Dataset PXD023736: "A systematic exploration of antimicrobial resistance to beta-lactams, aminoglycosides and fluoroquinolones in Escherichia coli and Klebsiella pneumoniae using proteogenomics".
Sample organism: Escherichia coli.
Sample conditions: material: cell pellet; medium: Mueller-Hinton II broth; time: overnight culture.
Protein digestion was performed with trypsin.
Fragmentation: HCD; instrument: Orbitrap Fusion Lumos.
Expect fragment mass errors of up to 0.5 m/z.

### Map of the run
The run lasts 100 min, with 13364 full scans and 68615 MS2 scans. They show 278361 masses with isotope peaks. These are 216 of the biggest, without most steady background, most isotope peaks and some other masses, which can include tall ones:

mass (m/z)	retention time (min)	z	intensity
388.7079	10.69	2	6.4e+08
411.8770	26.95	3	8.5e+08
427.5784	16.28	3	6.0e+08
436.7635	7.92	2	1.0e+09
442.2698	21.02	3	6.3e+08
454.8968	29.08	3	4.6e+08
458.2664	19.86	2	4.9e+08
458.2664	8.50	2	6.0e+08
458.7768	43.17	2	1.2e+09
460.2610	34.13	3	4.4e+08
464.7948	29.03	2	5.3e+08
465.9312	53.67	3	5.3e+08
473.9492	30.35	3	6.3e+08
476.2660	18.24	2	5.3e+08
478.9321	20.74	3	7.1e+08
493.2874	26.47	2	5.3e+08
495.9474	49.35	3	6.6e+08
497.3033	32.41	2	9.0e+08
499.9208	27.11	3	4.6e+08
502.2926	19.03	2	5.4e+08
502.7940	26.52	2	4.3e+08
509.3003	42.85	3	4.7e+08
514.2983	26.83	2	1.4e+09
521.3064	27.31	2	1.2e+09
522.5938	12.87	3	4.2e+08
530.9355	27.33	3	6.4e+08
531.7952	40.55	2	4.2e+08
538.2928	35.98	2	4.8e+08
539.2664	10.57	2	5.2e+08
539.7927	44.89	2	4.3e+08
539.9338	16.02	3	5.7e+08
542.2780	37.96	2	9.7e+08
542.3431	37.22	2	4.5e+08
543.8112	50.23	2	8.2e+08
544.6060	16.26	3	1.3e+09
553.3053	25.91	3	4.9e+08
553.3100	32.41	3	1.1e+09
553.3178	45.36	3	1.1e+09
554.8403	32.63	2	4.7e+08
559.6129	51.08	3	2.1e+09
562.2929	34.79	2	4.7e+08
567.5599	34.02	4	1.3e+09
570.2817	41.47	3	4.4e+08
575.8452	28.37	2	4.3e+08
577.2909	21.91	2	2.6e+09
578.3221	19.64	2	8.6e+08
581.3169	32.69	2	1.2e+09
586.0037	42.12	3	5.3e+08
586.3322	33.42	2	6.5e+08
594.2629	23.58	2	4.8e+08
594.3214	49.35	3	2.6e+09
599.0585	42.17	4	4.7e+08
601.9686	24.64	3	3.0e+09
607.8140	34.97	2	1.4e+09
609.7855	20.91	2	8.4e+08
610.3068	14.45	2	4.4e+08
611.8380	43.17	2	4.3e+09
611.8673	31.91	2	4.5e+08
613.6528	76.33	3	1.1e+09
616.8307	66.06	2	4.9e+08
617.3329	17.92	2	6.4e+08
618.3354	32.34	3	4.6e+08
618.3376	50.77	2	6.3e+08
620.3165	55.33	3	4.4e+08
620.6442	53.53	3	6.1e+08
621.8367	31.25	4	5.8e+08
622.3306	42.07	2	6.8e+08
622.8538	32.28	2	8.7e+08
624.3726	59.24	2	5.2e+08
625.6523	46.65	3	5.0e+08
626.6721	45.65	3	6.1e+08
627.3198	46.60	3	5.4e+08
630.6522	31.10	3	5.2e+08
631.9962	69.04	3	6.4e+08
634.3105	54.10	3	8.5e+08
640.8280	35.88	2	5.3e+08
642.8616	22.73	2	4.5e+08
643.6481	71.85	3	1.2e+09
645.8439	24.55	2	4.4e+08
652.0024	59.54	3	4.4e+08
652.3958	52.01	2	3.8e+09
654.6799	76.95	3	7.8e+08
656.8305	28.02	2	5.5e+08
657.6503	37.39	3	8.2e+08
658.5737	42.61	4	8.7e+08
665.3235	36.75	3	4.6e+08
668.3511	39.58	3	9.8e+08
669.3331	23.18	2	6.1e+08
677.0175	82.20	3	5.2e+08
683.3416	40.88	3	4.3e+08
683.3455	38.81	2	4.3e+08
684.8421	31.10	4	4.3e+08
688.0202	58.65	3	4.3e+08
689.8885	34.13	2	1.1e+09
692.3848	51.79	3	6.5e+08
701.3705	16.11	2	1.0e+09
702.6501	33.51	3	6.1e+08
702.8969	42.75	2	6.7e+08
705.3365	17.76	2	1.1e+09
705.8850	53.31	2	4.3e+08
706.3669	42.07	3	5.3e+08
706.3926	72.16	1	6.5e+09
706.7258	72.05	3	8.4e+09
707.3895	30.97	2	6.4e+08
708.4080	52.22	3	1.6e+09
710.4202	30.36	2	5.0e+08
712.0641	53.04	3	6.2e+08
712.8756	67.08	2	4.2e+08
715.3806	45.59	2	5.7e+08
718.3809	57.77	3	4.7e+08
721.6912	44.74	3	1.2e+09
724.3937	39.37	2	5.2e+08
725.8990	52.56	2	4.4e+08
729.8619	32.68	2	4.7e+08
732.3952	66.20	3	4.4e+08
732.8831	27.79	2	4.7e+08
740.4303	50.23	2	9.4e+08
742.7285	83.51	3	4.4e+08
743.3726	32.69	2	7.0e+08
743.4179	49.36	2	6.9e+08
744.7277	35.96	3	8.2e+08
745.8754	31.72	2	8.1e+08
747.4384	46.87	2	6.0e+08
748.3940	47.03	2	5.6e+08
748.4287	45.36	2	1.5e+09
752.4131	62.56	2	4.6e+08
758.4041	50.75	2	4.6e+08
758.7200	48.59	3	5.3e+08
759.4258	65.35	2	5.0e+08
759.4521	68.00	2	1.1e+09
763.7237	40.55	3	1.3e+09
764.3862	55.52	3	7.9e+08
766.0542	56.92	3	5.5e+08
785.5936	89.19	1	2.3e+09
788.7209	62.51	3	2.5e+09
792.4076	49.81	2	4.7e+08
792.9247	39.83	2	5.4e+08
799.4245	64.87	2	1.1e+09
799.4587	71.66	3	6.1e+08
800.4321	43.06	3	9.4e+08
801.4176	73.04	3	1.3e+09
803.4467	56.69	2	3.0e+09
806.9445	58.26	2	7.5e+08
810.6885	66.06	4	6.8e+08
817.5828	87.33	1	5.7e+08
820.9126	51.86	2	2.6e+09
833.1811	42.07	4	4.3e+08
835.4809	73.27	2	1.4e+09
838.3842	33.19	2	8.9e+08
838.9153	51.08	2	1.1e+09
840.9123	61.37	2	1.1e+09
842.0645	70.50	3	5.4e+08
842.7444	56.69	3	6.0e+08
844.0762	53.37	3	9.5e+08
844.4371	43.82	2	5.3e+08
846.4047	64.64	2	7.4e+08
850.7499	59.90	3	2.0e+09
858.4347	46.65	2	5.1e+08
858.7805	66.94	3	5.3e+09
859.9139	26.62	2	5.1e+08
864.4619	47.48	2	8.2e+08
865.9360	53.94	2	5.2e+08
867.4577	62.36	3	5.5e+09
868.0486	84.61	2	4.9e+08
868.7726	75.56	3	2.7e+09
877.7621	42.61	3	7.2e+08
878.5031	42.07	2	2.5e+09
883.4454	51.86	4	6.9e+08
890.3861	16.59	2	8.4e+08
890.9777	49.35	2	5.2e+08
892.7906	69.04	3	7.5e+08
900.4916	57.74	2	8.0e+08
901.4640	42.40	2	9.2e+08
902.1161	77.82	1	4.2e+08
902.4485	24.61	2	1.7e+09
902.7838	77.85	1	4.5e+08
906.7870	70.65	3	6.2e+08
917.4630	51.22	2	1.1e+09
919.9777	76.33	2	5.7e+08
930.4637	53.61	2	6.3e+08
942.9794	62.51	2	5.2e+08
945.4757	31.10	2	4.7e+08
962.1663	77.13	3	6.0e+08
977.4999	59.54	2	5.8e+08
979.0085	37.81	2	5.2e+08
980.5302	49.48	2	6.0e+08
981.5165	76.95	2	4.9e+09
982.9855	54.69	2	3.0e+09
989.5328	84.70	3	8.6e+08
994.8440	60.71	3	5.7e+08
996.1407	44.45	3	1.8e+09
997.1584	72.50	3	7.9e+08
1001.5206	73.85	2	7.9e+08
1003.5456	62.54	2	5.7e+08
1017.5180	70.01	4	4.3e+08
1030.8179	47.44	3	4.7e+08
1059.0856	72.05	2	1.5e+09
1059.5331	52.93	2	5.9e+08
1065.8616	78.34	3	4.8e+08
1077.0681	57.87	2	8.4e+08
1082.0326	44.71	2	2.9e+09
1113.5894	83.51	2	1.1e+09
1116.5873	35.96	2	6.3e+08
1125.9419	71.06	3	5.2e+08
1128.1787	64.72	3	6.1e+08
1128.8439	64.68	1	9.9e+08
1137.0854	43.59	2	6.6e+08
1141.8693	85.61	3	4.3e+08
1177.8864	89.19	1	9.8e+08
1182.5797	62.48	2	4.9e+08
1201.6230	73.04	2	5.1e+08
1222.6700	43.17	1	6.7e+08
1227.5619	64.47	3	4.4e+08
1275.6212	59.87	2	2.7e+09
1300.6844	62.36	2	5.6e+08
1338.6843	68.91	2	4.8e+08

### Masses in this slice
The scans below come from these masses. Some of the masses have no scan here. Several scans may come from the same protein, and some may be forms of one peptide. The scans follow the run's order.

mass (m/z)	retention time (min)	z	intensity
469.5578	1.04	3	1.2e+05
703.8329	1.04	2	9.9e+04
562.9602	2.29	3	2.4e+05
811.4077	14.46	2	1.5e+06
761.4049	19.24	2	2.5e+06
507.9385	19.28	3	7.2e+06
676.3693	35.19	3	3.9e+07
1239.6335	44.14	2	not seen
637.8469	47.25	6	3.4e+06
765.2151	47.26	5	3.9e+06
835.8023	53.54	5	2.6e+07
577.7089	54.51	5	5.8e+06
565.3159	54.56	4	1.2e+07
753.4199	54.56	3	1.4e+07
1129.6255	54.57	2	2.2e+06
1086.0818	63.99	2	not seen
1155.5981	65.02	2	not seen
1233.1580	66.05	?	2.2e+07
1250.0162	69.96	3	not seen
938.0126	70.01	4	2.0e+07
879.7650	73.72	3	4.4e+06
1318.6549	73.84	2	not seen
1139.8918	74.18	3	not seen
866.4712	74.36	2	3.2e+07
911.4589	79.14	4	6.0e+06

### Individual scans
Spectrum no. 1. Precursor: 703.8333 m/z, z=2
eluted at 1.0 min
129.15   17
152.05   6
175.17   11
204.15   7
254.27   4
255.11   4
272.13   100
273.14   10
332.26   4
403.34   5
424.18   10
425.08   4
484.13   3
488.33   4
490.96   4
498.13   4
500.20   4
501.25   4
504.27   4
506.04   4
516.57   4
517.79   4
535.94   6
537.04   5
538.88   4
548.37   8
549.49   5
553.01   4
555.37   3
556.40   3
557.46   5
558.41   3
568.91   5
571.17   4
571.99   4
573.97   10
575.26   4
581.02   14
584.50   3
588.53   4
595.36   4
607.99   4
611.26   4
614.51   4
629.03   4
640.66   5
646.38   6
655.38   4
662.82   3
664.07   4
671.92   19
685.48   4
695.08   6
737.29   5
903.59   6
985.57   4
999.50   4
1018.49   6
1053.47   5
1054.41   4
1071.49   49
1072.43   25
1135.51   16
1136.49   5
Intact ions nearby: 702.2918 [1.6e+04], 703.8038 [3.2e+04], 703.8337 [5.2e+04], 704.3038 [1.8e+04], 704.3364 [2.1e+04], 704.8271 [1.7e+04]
Call: MEKDAADNEAKGK, 0.90
Source protein: FKBP-type peptidyl-prolyl cis-trans isomerase FkpA (fkpA, P65765)
Peaks accounted for:
129.15,y1-H2O
204.15,y2
332.26,y3
403.34,y4
504.27,b4
573.97,y11++
575.26,b5
903.59,y9
1018.49,y10

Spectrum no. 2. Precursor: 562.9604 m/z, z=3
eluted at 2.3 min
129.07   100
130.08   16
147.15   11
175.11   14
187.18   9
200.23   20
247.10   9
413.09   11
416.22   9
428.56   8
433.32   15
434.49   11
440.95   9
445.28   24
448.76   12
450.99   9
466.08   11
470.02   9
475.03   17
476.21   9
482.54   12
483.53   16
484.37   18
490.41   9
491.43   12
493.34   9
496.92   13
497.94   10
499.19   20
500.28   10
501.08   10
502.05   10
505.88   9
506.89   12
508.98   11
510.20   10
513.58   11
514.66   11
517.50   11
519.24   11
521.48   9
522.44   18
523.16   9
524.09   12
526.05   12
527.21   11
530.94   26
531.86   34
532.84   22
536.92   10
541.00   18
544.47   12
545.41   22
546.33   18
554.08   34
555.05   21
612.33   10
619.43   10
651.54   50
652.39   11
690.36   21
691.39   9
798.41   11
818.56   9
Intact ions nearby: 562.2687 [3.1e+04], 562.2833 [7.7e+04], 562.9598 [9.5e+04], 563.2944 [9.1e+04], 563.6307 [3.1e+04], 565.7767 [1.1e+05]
Call: ADAKPEADAKAADSAKK, 0.99
Source protein: FKBP-type peptidyl-prolyl cis-trans isomerase FkpA (fkpA, P65765)
Peaks accounted for:
129.07,y1-H2O
147.15,y1
187.18,b2
433.32,y4
445.28,y9++
499.19,b10++
612.33,b6
619.43,y6
651.54,y13++
690.36,y7
691.39,y7 13C
798.41,b8
818.56,y8

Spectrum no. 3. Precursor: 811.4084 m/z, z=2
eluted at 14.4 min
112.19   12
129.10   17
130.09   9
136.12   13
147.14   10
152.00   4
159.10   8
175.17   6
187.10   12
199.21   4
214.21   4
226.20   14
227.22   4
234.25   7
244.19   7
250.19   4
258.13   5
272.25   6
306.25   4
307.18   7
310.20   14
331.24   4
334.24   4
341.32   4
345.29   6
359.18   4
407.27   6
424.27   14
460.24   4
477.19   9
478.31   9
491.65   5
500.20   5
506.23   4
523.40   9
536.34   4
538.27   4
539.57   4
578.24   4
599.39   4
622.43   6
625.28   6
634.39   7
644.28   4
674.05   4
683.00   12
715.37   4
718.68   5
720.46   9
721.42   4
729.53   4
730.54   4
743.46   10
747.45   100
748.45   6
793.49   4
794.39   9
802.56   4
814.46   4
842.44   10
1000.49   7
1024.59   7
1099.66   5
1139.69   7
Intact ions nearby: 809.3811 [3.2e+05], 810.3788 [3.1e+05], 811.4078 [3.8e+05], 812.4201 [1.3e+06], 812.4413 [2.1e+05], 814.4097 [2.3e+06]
Call: GEAPKDSDTVVVNYK, 0.99
Source protein: FKBP-type peptidyl-prolyl cis-trans isomerase FkpA (fkpA, P65765)
Peaks accounted for:
129.10,y1-H2O
136.12,imm Y
147.14,y1
159.10,a2
187.10,b2
258.13,b3
310.20,y2
407.27,y3-NH3
424.27,y3
506.23,y4-NH3
523.40,y4
622.43,y5
634.39,y11++
683.00,y12++
721.42,y6
802.56,prec-H2O++
1000.49,b10
1024.59,y9
1099.66,b11
1139.69,y10

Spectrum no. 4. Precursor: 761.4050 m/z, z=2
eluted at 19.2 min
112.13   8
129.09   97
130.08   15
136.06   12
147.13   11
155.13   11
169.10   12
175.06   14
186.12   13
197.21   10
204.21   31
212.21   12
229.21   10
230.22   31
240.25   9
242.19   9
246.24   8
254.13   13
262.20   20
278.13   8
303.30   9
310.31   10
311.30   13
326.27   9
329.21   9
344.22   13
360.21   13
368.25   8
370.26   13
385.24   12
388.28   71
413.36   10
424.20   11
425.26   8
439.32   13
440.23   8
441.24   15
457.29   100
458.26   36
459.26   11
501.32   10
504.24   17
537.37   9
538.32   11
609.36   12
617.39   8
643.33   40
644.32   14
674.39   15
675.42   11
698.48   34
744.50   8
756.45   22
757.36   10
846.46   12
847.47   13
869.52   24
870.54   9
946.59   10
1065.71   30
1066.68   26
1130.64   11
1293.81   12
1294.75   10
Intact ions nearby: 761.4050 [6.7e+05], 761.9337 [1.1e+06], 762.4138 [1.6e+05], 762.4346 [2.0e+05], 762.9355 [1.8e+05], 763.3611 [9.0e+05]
Call: TKYALVGDVGGTNAR, 0.90
Source protein: Glucokinase (glk, P0A6V9)
Peaks accounted for:
136.06,imm Y
175.06,y1
212.21,b2-H2O
229.21,y2-NH3
230.22,b2
246.24,y2
360.21,y3
501.32,y5-NH3
674.39,y7
846.46,y9

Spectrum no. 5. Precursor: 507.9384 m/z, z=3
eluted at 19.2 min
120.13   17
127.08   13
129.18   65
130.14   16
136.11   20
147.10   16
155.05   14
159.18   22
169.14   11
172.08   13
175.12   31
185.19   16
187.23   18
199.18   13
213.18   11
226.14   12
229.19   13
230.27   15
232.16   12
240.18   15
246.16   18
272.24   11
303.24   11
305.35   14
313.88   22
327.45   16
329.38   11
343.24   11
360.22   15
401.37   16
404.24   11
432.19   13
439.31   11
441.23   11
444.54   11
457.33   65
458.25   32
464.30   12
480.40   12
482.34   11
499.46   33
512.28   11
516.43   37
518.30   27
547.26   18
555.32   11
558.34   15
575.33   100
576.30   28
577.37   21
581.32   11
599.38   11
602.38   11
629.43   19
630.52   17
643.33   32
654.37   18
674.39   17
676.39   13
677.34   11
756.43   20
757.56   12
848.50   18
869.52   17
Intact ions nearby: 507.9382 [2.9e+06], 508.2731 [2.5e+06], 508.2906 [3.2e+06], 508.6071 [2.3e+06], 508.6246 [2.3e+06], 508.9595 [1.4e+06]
The same neutral mass as scan 4, in a different charge state and at about the same time. Recurring here: scan 4's b2, y1, y2 and y3.
Call: TKYALVGDVGGTNAR, 0.99
Source protein: Glucokinase (glk, P0A6V9)
Peaks accounted for:
136.11,imm Y
175.12,y1
213.18,b2-NH3
229.19,y2-NH3
230.27,b2
246.16,y2
343.24,y3-NH3
360.22,y3
464.30,b4
518.30,y5
575.33,y6
576.30,y6 13C
674.39,y7 or b14++
676.39,b6
848.50,b8

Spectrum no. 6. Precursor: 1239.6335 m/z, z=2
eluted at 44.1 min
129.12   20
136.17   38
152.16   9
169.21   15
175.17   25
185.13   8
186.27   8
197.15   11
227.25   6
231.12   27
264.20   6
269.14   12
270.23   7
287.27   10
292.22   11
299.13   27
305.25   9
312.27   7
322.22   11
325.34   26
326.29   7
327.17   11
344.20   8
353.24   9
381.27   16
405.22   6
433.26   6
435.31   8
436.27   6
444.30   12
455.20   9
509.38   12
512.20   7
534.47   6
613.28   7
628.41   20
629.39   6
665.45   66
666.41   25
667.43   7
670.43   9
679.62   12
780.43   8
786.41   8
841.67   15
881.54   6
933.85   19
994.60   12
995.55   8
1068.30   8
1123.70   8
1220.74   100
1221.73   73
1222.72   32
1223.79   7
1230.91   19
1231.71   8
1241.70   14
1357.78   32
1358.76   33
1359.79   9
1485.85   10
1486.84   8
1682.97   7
Call: YYQGTPSPVKHPELTDMVIFR, 0.99
Source protein: Isocitrate dehydrogenase [NADP] (icd, P08200)
Peaks accounted for:
175.17,y1
299.13,a2
305.25,y2-NH3
322.22,y2
327.17,b2
435.31,y3
455.20,b3
512.20,b4
534.47,y4
613.28,b5
665.45,y5
666.41,y5 13C
679.62,y11++
841.67,y14++
881.54,y7
933.85,y16++
994.60,y8
995.55,y8 13C
1123.70,y9
1220.74,y10
1221.73,y10 13C
1230.91,prec-H2O++
1241.70,b11-NH3
1357.78,y11
1358.76,y11 13C
1485.85,y12
1486.84,y12 13C

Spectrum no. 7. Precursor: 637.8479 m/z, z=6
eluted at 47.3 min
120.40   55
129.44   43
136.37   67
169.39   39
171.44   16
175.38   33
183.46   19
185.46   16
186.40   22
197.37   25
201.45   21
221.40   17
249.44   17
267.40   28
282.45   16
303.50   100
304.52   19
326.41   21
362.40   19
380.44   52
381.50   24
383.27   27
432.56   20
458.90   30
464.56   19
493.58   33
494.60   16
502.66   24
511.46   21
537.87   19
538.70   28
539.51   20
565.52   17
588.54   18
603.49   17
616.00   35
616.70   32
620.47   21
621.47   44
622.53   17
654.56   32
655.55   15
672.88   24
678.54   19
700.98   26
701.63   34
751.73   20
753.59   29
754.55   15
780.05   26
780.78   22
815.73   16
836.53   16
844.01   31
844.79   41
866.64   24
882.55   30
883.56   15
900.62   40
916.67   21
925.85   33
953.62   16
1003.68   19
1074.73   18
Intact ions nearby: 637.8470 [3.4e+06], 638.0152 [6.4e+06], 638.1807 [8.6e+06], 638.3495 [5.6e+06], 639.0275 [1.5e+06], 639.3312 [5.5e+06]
Call: EHLIQFGGAEPVEGKPIAVYGAGTGLGVAHLVHVDKR, 0.99
Source protein: Glucokinase (glk, P0A6V9)
Peaks accounted for:
120.40,imm F
136.37,imm Y
175.38,y1
267.40,b2
303.50,y2
362.40,b3-H2O
380.44,b3
493.58,b4
502.66,y8++
603.49,b5-H2O
616.00,y11++
621.47,b5
622.53,b5 13C
654.56,y5
655.55,y5 13C
672.88,y12++
751.73,y14++ or b6-NH3
753.59,y6
754.55,y6 13C
815.73,y16++
866.64,y7
882.55,b8
883.56,b8 13C
925.85,y18++
953.62,b9
1003.68,y8
1074.73,y9

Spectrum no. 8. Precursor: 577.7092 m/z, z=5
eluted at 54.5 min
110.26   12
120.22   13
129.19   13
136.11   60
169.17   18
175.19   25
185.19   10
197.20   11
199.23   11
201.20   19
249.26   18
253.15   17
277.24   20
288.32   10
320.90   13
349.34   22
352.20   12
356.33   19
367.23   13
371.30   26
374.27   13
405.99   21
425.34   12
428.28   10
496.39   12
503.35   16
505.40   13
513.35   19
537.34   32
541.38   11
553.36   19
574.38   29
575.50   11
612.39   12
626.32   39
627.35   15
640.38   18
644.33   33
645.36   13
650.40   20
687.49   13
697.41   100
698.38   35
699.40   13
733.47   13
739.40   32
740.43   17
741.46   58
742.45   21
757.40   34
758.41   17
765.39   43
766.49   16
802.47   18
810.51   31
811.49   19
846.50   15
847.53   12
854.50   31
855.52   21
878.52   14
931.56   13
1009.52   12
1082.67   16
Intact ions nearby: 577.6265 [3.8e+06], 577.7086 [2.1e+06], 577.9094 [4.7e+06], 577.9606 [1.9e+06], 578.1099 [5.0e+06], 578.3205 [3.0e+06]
Call: EYVHDIPVYLIVHDNPGLLGSGAHLR, 0.90
Source protein: Glucokinase (glk, P0A6V9)
Peaks accounted for:
110.26,imm H
136.11,imm Y
175.19,y1
277.24,y5++
288.32,y2
320.90,y6++
349.34,y7++
405.99,y8++
425.34,y3
496.39,y4
553.36,y5
574.38,prec-H2O^5
626.32,b5-H2O
627.35,b5-H2O 13C
640.38,y6
644.33,b5
645.36,b5 13C
697.41,y7
698.38,y7 13C
739.40,b6-H2O
740.43,b6-H2O 13C
757.40,b6
758.41,b6 13C
810.51,y8
811.49,y8 13C
854.50,b7
855.52,b7 13C

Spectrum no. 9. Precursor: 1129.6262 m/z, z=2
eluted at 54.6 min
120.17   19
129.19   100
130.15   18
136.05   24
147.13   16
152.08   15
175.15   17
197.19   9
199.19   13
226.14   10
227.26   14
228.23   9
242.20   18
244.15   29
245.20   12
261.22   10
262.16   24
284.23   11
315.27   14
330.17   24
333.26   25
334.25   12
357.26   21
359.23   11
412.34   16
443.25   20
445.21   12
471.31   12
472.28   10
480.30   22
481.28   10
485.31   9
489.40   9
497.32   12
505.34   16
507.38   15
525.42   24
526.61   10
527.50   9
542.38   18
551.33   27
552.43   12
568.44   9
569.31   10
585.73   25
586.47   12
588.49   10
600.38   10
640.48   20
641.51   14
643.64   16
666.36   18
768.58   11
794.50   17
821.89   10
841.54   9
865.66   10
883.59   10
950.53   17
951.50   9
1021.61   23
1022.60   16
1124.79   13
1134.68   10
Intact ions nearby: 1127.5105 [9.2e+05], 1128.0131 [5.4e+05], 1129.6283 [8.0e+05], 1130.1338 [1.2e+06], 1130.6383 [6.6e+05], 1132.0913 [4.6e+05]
Call: LGIKLDKDQLIAGVQDAFADK, 0.99
Source protein: FKBP-type peptidyl-prolyl cis-trans isomerase FkpA (fkpA, P65765)
Peaks accounted for:
120.17,imm F
129.19,y1-H2O
147.13,y1
244.15,y2-H2O
262.16,y2
284.23,b3
333.26,y3
412.34,b4
480.30,y4
481.28,y4 13C
507.38,b5-H2O
525.42,b5
526.61,b5 13C
551.33,y5
552.43,y5 13C
640.48,b6
666.36,y6
768.58,b7
794.50,y7
865.66,b8-H2O
883.59,b8
950.53,y9
951.50,y9 13C
1021.61,y10
1022.60,y10 13C
1124.79,b10
1134.68,y11

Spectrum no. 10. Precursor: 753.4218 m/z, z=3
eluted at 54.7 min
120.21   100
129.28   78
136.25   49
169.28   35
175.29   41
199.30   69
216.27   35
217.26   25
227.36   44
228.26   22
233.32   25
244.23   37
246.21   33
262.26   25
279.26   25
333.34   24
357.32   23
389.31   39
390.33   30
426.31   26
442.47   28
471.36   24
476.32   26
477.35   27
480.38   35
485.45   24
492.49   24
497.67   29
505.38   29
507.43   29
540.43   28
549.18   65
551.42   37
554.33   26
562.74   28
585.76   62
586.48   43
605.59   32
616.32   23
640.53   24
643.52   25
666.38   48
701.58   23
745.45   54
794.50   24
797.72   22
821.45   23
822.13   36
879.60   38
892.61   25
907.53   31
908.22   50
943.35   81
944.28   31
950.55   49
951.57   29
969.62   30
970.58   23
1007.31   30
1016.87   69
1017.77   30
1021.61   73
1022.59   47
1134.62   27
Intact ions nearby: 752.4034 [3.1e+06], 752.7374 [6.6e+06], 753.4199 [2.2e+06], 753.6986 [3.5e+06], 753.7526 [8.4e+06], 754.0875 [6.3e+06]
Same neutral mass as scan 9, in a different charge state and at about the same time. The peaks in common include that scan's y3, y4, y5, y6, y7, y9, y10 and y11.
Call: LGIKLDKDQLIAGVQDAFADK, 0.99
Source protein: FKBP-type peptidyl-prolyl cis-trans isomerase FkpA (fkpA, P65765)
Peaks accounted for:
120.21,imm F
129.28,y1-H2O
262.26,y2
333.34,y3
442.47,b8++
480.38,y4
507.43,b5-H2O
540.43,y15+++
551.42,y5
562.74,b10++
640.53,b6
666.38,y6
794.50,y7
950.55,y9
951.57,y9 13C
1021.61,y10
1022.59,y10 13C
1134.62,y11

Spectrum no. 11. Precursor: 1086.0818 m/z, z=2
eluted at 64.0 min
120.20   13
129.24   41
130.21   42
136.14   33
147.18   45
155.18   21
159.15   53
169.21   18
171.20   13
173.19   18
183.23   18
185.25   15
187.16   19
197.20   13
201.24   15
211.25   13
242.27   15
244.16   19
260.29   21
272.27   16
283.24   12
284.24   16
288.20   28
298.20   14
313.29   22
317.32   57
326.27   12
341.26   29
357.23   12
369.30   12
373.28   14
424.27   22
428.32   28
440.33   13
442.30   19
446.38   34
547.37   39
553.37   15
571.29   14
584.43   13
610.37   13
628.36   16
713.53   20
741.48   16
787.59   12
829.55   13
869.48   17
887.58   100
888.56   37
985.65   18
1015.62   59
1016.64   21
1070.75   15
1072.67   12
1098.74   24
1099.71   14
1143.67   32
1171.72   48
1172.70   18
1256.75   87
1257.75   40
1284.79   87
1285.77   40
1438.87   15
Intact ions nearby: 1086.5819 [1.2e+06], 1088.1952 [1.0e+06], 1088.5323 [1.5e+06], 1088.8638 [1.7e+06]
Call: GEPLSFRLDGVIPGWTEGLK, 0.99
Source protein: FKBP-type peptidyl-prolyl cis-trans isomerase FkpA (fkpA, P65765)
Peaks accounted for:
120.20,imm F
129.24,y1-H2O
130.21,y1-NH3
147.18,y1
169.21,b2-H2O
187.16,b2
242.27,y2-H2O
260.29,y2
284.24,b3
317.32,y3
369.30,a4
428.32,y4-H2O
446.38,y4
547.37,y5
787.59,b7
869.48,y8-H2O
887.58,y8
888.56,y8 13C
1015.62,b9
1016.64,b9 13C
1072.67,b10
1099.71,y10
1171.72,b11
1172.70,b11 13C
1284.79,b12
1285.77,b12 13C
1438.87,b14

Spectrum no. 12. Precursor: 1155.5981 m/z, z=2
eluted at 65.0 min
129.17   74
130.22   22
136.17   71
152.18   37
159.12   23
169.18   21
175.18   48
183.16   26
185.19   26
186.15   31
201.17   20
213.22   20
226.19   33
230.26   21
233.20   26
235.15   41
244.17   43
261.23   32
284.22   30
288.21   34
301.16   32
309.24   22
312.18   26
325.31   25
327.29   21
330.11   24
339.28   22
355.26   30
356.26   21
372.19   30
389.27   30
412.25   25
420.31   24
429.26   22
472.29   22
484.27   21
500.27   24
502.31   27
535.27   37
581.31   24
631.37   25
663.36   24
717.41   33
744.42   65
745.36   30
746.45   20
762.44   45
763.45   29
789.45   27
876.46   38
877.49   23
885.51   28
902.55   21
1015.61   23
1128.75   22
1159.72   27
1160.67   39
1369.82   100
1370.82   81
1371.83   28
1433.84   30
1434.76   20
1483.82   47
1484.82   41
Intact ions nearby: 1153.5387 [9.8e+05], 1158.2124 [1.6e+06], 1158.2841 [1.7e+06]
Call: YAGQDKVNPGSIILSAEM(+15.99)MLR via the M+1 peak, 0.45; else YAGQDKVNPGSIILSAEMM(+15.99)LR via the M+1 peak, 0.35
These differ only in where the modification sits.
Source protein: Isocitrate dehydrogenase [NADP] (icd, P08200), if the peptide is right
Fragments explained for the leading candidate:
175.18,y1
235.15,b2
288.21,y2
420.31,b4
535.27,b5
631.37,y11-H2O++
663.36,b6
717.41,y13++
744.42,b7-H2O
745.36,b7-H2O 13C
762.44,b7
763.45,b7 13C
876.46,b8
877.49,b8 13C
1433.84,y13
1434.76,y13 13C

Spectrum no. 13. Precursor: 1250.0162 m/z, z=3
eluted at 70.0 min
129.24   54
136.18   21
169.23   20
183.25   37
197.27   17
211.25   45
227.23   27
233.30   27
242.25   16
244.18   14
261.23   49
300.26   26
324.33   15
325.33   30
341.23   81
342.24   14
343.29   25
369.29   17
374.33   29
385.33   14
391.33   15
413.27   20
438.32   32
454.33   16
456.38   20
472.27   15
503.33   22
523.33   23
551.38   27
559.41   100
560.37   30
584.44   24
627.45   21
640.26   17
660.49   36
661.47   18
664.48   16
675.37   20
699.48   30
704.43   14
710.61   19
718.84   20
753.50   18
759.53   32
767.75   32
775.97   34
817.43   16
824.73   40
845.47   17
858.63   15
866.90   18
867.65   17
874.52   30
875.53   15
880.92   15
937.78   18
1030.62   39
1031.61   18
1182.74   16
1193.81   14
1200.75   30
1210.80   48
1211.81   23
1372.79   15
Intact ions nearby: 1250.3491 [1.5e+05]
Call: KITLQN(+0.98)GKLNVPENPIIPYIEGDGIGVDVTPAMLK, 0.95
Source protein: Isocitrate dehydrogenase [NADP] (icd, P08200)
Peaks accounted for:
129.24,y1-H2O
136.18,imm Y
242.25,b2
325.33,b3-H2O
343.29,b3
391.33,y3
456.38,b4
559.41,y5
560.37,y5 13C
584.44,b5
660.49,y6
661.47,y6 13C
699.48,b6
759.53,y7
775.97,b14++
824.73,b15++
867.65,b8-NH3
874.52,y8
875.53,y8 13C
937.78,b17++
1030.62,y10
1031.61,y10 13C
1182.74,y12-H2O
1193.81,b11-NH3
1200.75,y12
1210.80,b11
1211.81,b11 13C
1372.79,y14

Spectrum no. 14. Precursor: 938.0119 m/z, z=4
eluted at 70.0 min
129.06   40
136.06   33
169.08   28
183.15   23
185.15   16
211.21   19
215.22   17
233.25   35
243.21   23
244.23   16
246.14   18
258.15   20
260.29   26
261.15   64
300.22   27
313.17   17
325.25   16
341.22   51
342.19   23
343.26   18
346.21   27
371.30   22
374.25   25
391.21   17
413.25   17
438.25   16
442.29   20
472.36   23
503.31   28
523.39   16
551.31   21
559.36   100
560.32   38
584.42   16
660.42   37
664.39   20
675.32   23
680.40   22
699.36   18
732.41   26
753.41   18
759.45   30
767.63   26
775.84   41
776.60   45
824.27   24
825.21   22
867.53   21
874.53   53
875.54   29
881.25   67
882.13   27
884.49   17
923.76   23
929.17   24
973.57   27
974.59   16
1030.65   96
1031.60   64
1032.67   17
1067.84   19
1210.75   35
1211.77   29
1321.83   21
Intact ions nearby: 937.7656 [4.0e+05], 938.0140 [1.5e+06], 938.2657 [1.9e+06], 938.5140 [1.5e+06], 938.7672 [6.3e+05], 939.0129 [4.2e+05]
Call: KITLQN(+0.98)GKLNVPENPIIPYIEGDGIGVDVTPAMLK via the M+1 peak, 0.85
Source protein: Isocitrate dehydrogenase [NADP] (icd, P08200)
Peaks accounted for:
129.06,y1-H2O
136.06,imm Y
243.21,y2-NH3
260.29,y2
325.25,b3-H2O
374.25,y3-NH3
391.21,y3
559.36,y5
560.32,y5 13C
584.42,b5
660.42,y6
699.36,b6
759.45,y7
775.84,b14++
867.53,b8-NH3
874.53,y8
875.54,y8 13C
881.25,b16++
884.49,b8
973.57,y9
974.59,y9 13C
1030.65,y10
1031.60,y10 13C
1067.84,b19++
1210.75,b11
1211.77,b11 13C

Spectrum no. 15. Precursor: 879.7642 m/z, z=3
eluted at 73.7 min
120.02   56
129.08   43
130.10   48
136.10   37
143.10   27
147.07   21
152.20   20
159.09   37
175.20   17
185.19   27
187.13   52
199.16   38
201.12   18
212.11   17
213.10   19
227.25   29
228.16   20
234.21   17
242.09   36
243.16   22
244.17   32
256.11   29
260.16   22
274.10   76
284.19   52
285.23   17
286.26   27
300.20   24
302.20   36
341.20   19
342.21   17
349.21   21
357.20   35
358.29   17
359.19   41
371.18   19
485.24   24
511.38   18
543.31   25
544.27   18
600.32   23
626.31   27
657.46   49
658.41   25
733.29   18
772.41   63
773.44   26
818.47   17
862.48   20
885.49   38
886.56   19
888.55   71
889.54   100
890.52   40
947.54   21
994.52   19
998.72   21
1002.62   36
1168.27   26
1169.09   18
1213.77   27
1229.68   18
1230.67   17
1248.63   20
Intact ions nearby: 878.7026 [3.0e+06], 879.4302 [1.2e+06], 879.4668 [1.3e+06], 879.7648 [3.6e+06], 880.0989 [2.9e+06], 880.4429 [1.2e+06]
Call: DWGYQLAREEFGGELIDGGPWLK via the M+1 peak, 0.65; else DWGYELAREEFGGELIDGGPWLK, 0.25
The fragments do not clearly separate these candidates.
Source protein: Isocitrate dehydrogenase [NADP] (icd, P08200), if the peptide is right
Fragments explained for the leading candidate:
120.02,imm F
129.08,y1-H2O
136.10,imm Y
147.07,y1
159.09,imm W
260.16,y2
274.10,a2
284.19,b2-H2O
302.20,b2
341.20,b3-H2O
359.19,b3
543.31,y4
600.32,y5
657.46,y6
658.41,y6 13C
772.41,y7
773.44,y7 13C
885.49,y8
886.56,y8 13C
998.72,y9
1168.27,y21++
1248.63,b10

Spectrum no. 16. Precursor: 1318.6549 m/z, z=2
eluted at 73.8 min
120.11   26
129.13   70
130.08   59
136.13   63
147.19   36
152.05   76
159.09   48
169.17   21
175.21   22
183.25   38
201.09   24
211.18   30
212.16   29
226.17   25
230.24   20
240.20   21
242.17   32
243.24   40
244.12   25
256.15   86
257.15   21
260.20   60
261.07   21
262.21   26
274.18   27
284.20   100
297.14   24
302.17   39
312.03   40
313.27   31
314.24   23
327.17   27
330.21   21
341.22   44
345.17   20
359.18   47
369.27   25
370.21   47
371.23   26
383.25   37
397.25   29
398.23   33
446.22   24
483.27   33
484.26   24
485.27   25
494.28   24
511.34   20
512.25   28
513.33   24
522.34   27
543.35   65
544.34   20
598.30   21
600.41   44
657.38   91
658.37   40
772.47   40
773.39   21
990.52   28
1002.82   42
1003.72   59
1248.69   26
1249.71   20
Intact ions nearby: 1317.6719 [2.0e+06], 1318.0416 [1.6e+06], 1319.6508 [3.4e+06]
Call: DWGYQLAREEFGGELIDGGPWLK, 0.90
Source protein: Isocitrate dehydrogenase [NADP] (icd, P08200)
Peaks accounted for:
120.11,imm F
129.13,y1-H2O
136.13,imm Y
147.19,y1
159.09,imm W
242.17,y2-H2O
260.20,y2
274.18,a2
284.20,b2-H2O
302.17,b2
341.22,b3-H2O
359.18,b3
446.22,y3
494.28,a4
522.34,b4
543.35,y4
544.34,y4 13C
600.41,y5
657.38,y6
658.37,y6 13C
772.47,y7
773.39,y7 13C
990.52,b8
1248.69,b10
1249.71,b10 13C

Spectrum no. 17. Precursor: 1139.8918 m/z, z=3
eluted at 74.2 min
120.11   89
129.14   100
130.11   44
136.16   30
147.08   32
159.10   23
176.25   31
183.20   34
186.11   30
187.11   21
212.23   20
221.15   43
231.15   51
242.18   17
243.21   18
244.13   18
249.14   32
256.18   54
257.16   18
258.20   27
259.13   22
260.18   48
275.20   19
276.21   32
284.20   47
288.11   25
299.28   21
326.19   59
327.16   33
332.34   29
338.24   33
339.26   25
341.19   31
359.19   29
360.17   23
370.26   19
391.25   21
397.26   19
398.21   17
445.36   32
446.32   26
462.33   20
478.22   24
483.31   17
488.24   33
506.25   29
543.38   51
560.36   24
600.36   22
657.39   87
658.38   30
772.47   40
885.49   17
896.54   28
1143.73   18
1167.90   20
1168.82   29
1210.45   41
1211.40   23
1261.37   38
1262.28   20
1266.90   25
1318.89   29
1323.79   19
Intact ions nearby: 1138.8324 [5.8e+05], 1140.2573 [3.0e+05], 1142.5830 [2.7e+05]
Call: FTEGAFKDWGYELAREEFGGELIDGGPWLK, 0.85; else FTEGAFKDWGYQLAREEFGGELIDGGPWLK via the M+1 peak, 0.05
The fragments do not clearly separate these candidates.
Source protein: Isocitrate dehydrogenase [NADP] (icd, P08200) (or a close relative)
Fragments explained for the leading candidate:
120.11,imm F
129.14,y1-H2O
136.16,imm Y
147.08,y1
159.10,imm W
221.15,a2
231.15,b2-H2O
242.18,y2-H2O
243.21,y2-NH3
249.14,b2
260.18,y2
391.25,b7++
446.32,y3
478.22,a5
488.24,b5-H2O
506.25,b5
543.38,y4
600.36,y5
657.39,y6
658.38,y6 13C
772.47,y7
885.49,y8
896.54,b8
1168.82,y21++
1210.45,b21++
1266.90,b22++
1323.79,b23++

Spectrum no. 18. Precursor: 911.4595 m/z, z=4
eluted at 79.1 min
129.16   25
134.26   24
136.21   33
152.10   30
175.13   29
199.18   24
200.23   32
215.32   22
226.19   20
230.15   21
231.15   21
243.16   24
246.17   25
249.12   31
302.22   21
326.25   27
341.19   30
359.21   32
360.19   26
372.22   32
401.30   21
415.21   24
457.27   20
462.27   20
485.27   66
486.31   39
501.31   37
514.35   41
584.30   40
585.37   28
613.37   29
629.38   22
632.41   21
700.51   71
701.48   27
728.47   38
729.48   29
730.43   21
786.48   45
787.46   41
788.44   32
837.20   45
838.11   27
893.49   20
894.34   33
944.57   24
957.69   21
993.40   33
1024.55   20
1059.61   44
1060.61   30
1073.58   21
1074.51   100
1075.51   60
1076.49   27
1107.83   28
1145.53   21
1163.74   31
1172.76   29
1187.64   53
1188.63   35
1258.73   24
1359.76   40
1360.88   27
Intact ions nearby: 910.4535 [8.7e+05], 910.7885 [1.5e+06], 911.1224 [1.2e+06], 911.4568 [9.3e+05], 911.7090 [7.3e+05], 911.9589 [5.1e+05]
Call: ISWMEIYTGEKSTQVYGQDVWLPAETLDLIR via the M+1 peak, 0.70; else ISWMEIYTGEKSTQ(+0.98)VYGQDVWLPAETLDLIR, 0.10; else ISWMEIYTGEKSTQVYGQ(+0.98)DVWLPAETLDLIR, 0.05
The extra dalton could be deamidation or an isotope peak.
Source protein: Isocitrate dehydrogenase [NADP] (icd, P08200)
Fragments explained for the leading candidate:
136.21,imm Y
175.13,y1
359.21,a3
401.30,y3
462.27,b7++
514.35,y9++
629.38,y5
1024.55,b8

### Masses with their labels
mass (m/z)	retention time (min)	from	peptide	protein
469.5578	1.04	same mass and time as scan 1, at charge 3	MEKDAADNEAKGK	fkpA
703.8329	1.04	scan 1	MEKDAADNEAKGK	fkpA
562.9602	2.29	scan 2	ADAKPEADAKAADSAKK	fkpA
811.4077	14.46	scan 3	GEAPKDSDTVVVNYK	fkpA
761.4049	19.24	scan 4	TKYALVGDVGGTNAR	glk
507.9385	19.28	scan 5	TKYALVGDVGGTNAR	glk
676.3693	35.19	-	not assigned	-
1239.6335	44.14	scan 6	YYQGTPSPVKHPELTDMVIFR	icd
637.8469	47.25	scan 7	EHLIQFGGAEPVEGKPIAVYGAGTGLGVAHLVHVDKR	glk
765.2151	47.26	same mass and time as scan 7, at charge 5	EHLIQFGGAEPVEGKPIAVYGAGTGLGVAHLVHVDKR	glk
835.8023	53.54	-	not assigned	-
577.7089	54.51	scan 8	EYVHDIPVYLIVHDNPGLLGSGAHLR	glk
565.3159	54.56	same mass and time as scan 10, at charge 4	LGIKLDKDQLIAGVQDAFADK	fkpA
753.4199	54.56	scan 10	LGIKLDKDQLIAGVQDAFADK	fkpA
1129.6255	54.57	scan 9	LGIKLDKDQLIAGVQDAFADK	fkpA
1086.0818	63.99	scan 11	GEPLSFRLDGVIPGWTEGLK	fkpA
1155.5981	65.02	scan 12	YAGQDKVNPGSIILSAEM(+15.99)MLR via the M+1 peak (only a guess)	icd, if the peptide is right
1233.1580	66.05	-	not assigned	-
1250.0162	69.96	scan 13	KITLQN(+0.98)GKLNVPENPIIPYIEGDGIGVDVTPAMLK	icd
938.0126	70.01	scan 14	KITLQN(+0.98)GKLNVPENPIIPYIEGDGIGVDVTPAMLK via the M+1 peak	icd
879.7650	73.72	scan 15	DWGYQLAREEFGGELIDGGPWLK via the M+1 peak (uncertain)	icd, if the peptide is right
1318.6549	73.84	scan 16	DWGYQLAREEFGGELIDGGPWLK	icd
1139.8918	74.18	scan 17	FTEGAFKDWGYELAREEFGGELIDGGPWLK	icd (or a close relative)
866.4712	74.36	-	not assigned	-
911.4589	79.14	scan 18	ISWMEIYTGEKSTQVYGQDVWLPAETLDLIR via the M+1 peak (uncertain)	icd

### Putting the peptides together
- Scans 1, 2, 3, 9, 10 and 11: 5 peptides of FKBP-type peptidyl-prolyl cis-trans isomerase FkpA (fkpA, P65765). These scans cover residues 70-90, 117-129, 158-172, 188-207 and 254-270 of its 270 residues.
- Scans 4, 5, 7 and 8: 3 peptides of Glucokinase (glk, P0A6V9). These scans cover residues 2-16, 114-150 and 289-314 of its 321 residues.
- Scans 6, 13, 14, 16, 17 and 18: 5 peptides of Isocitrate dehydrogenase [NADP] (icd, P08200). These scans cover residues 13-47, 63-93, 133-153 and 236-265 of its 416 residues. 1 of the peptides could also come from a close relative. Scans 12 and 15 may belong here too.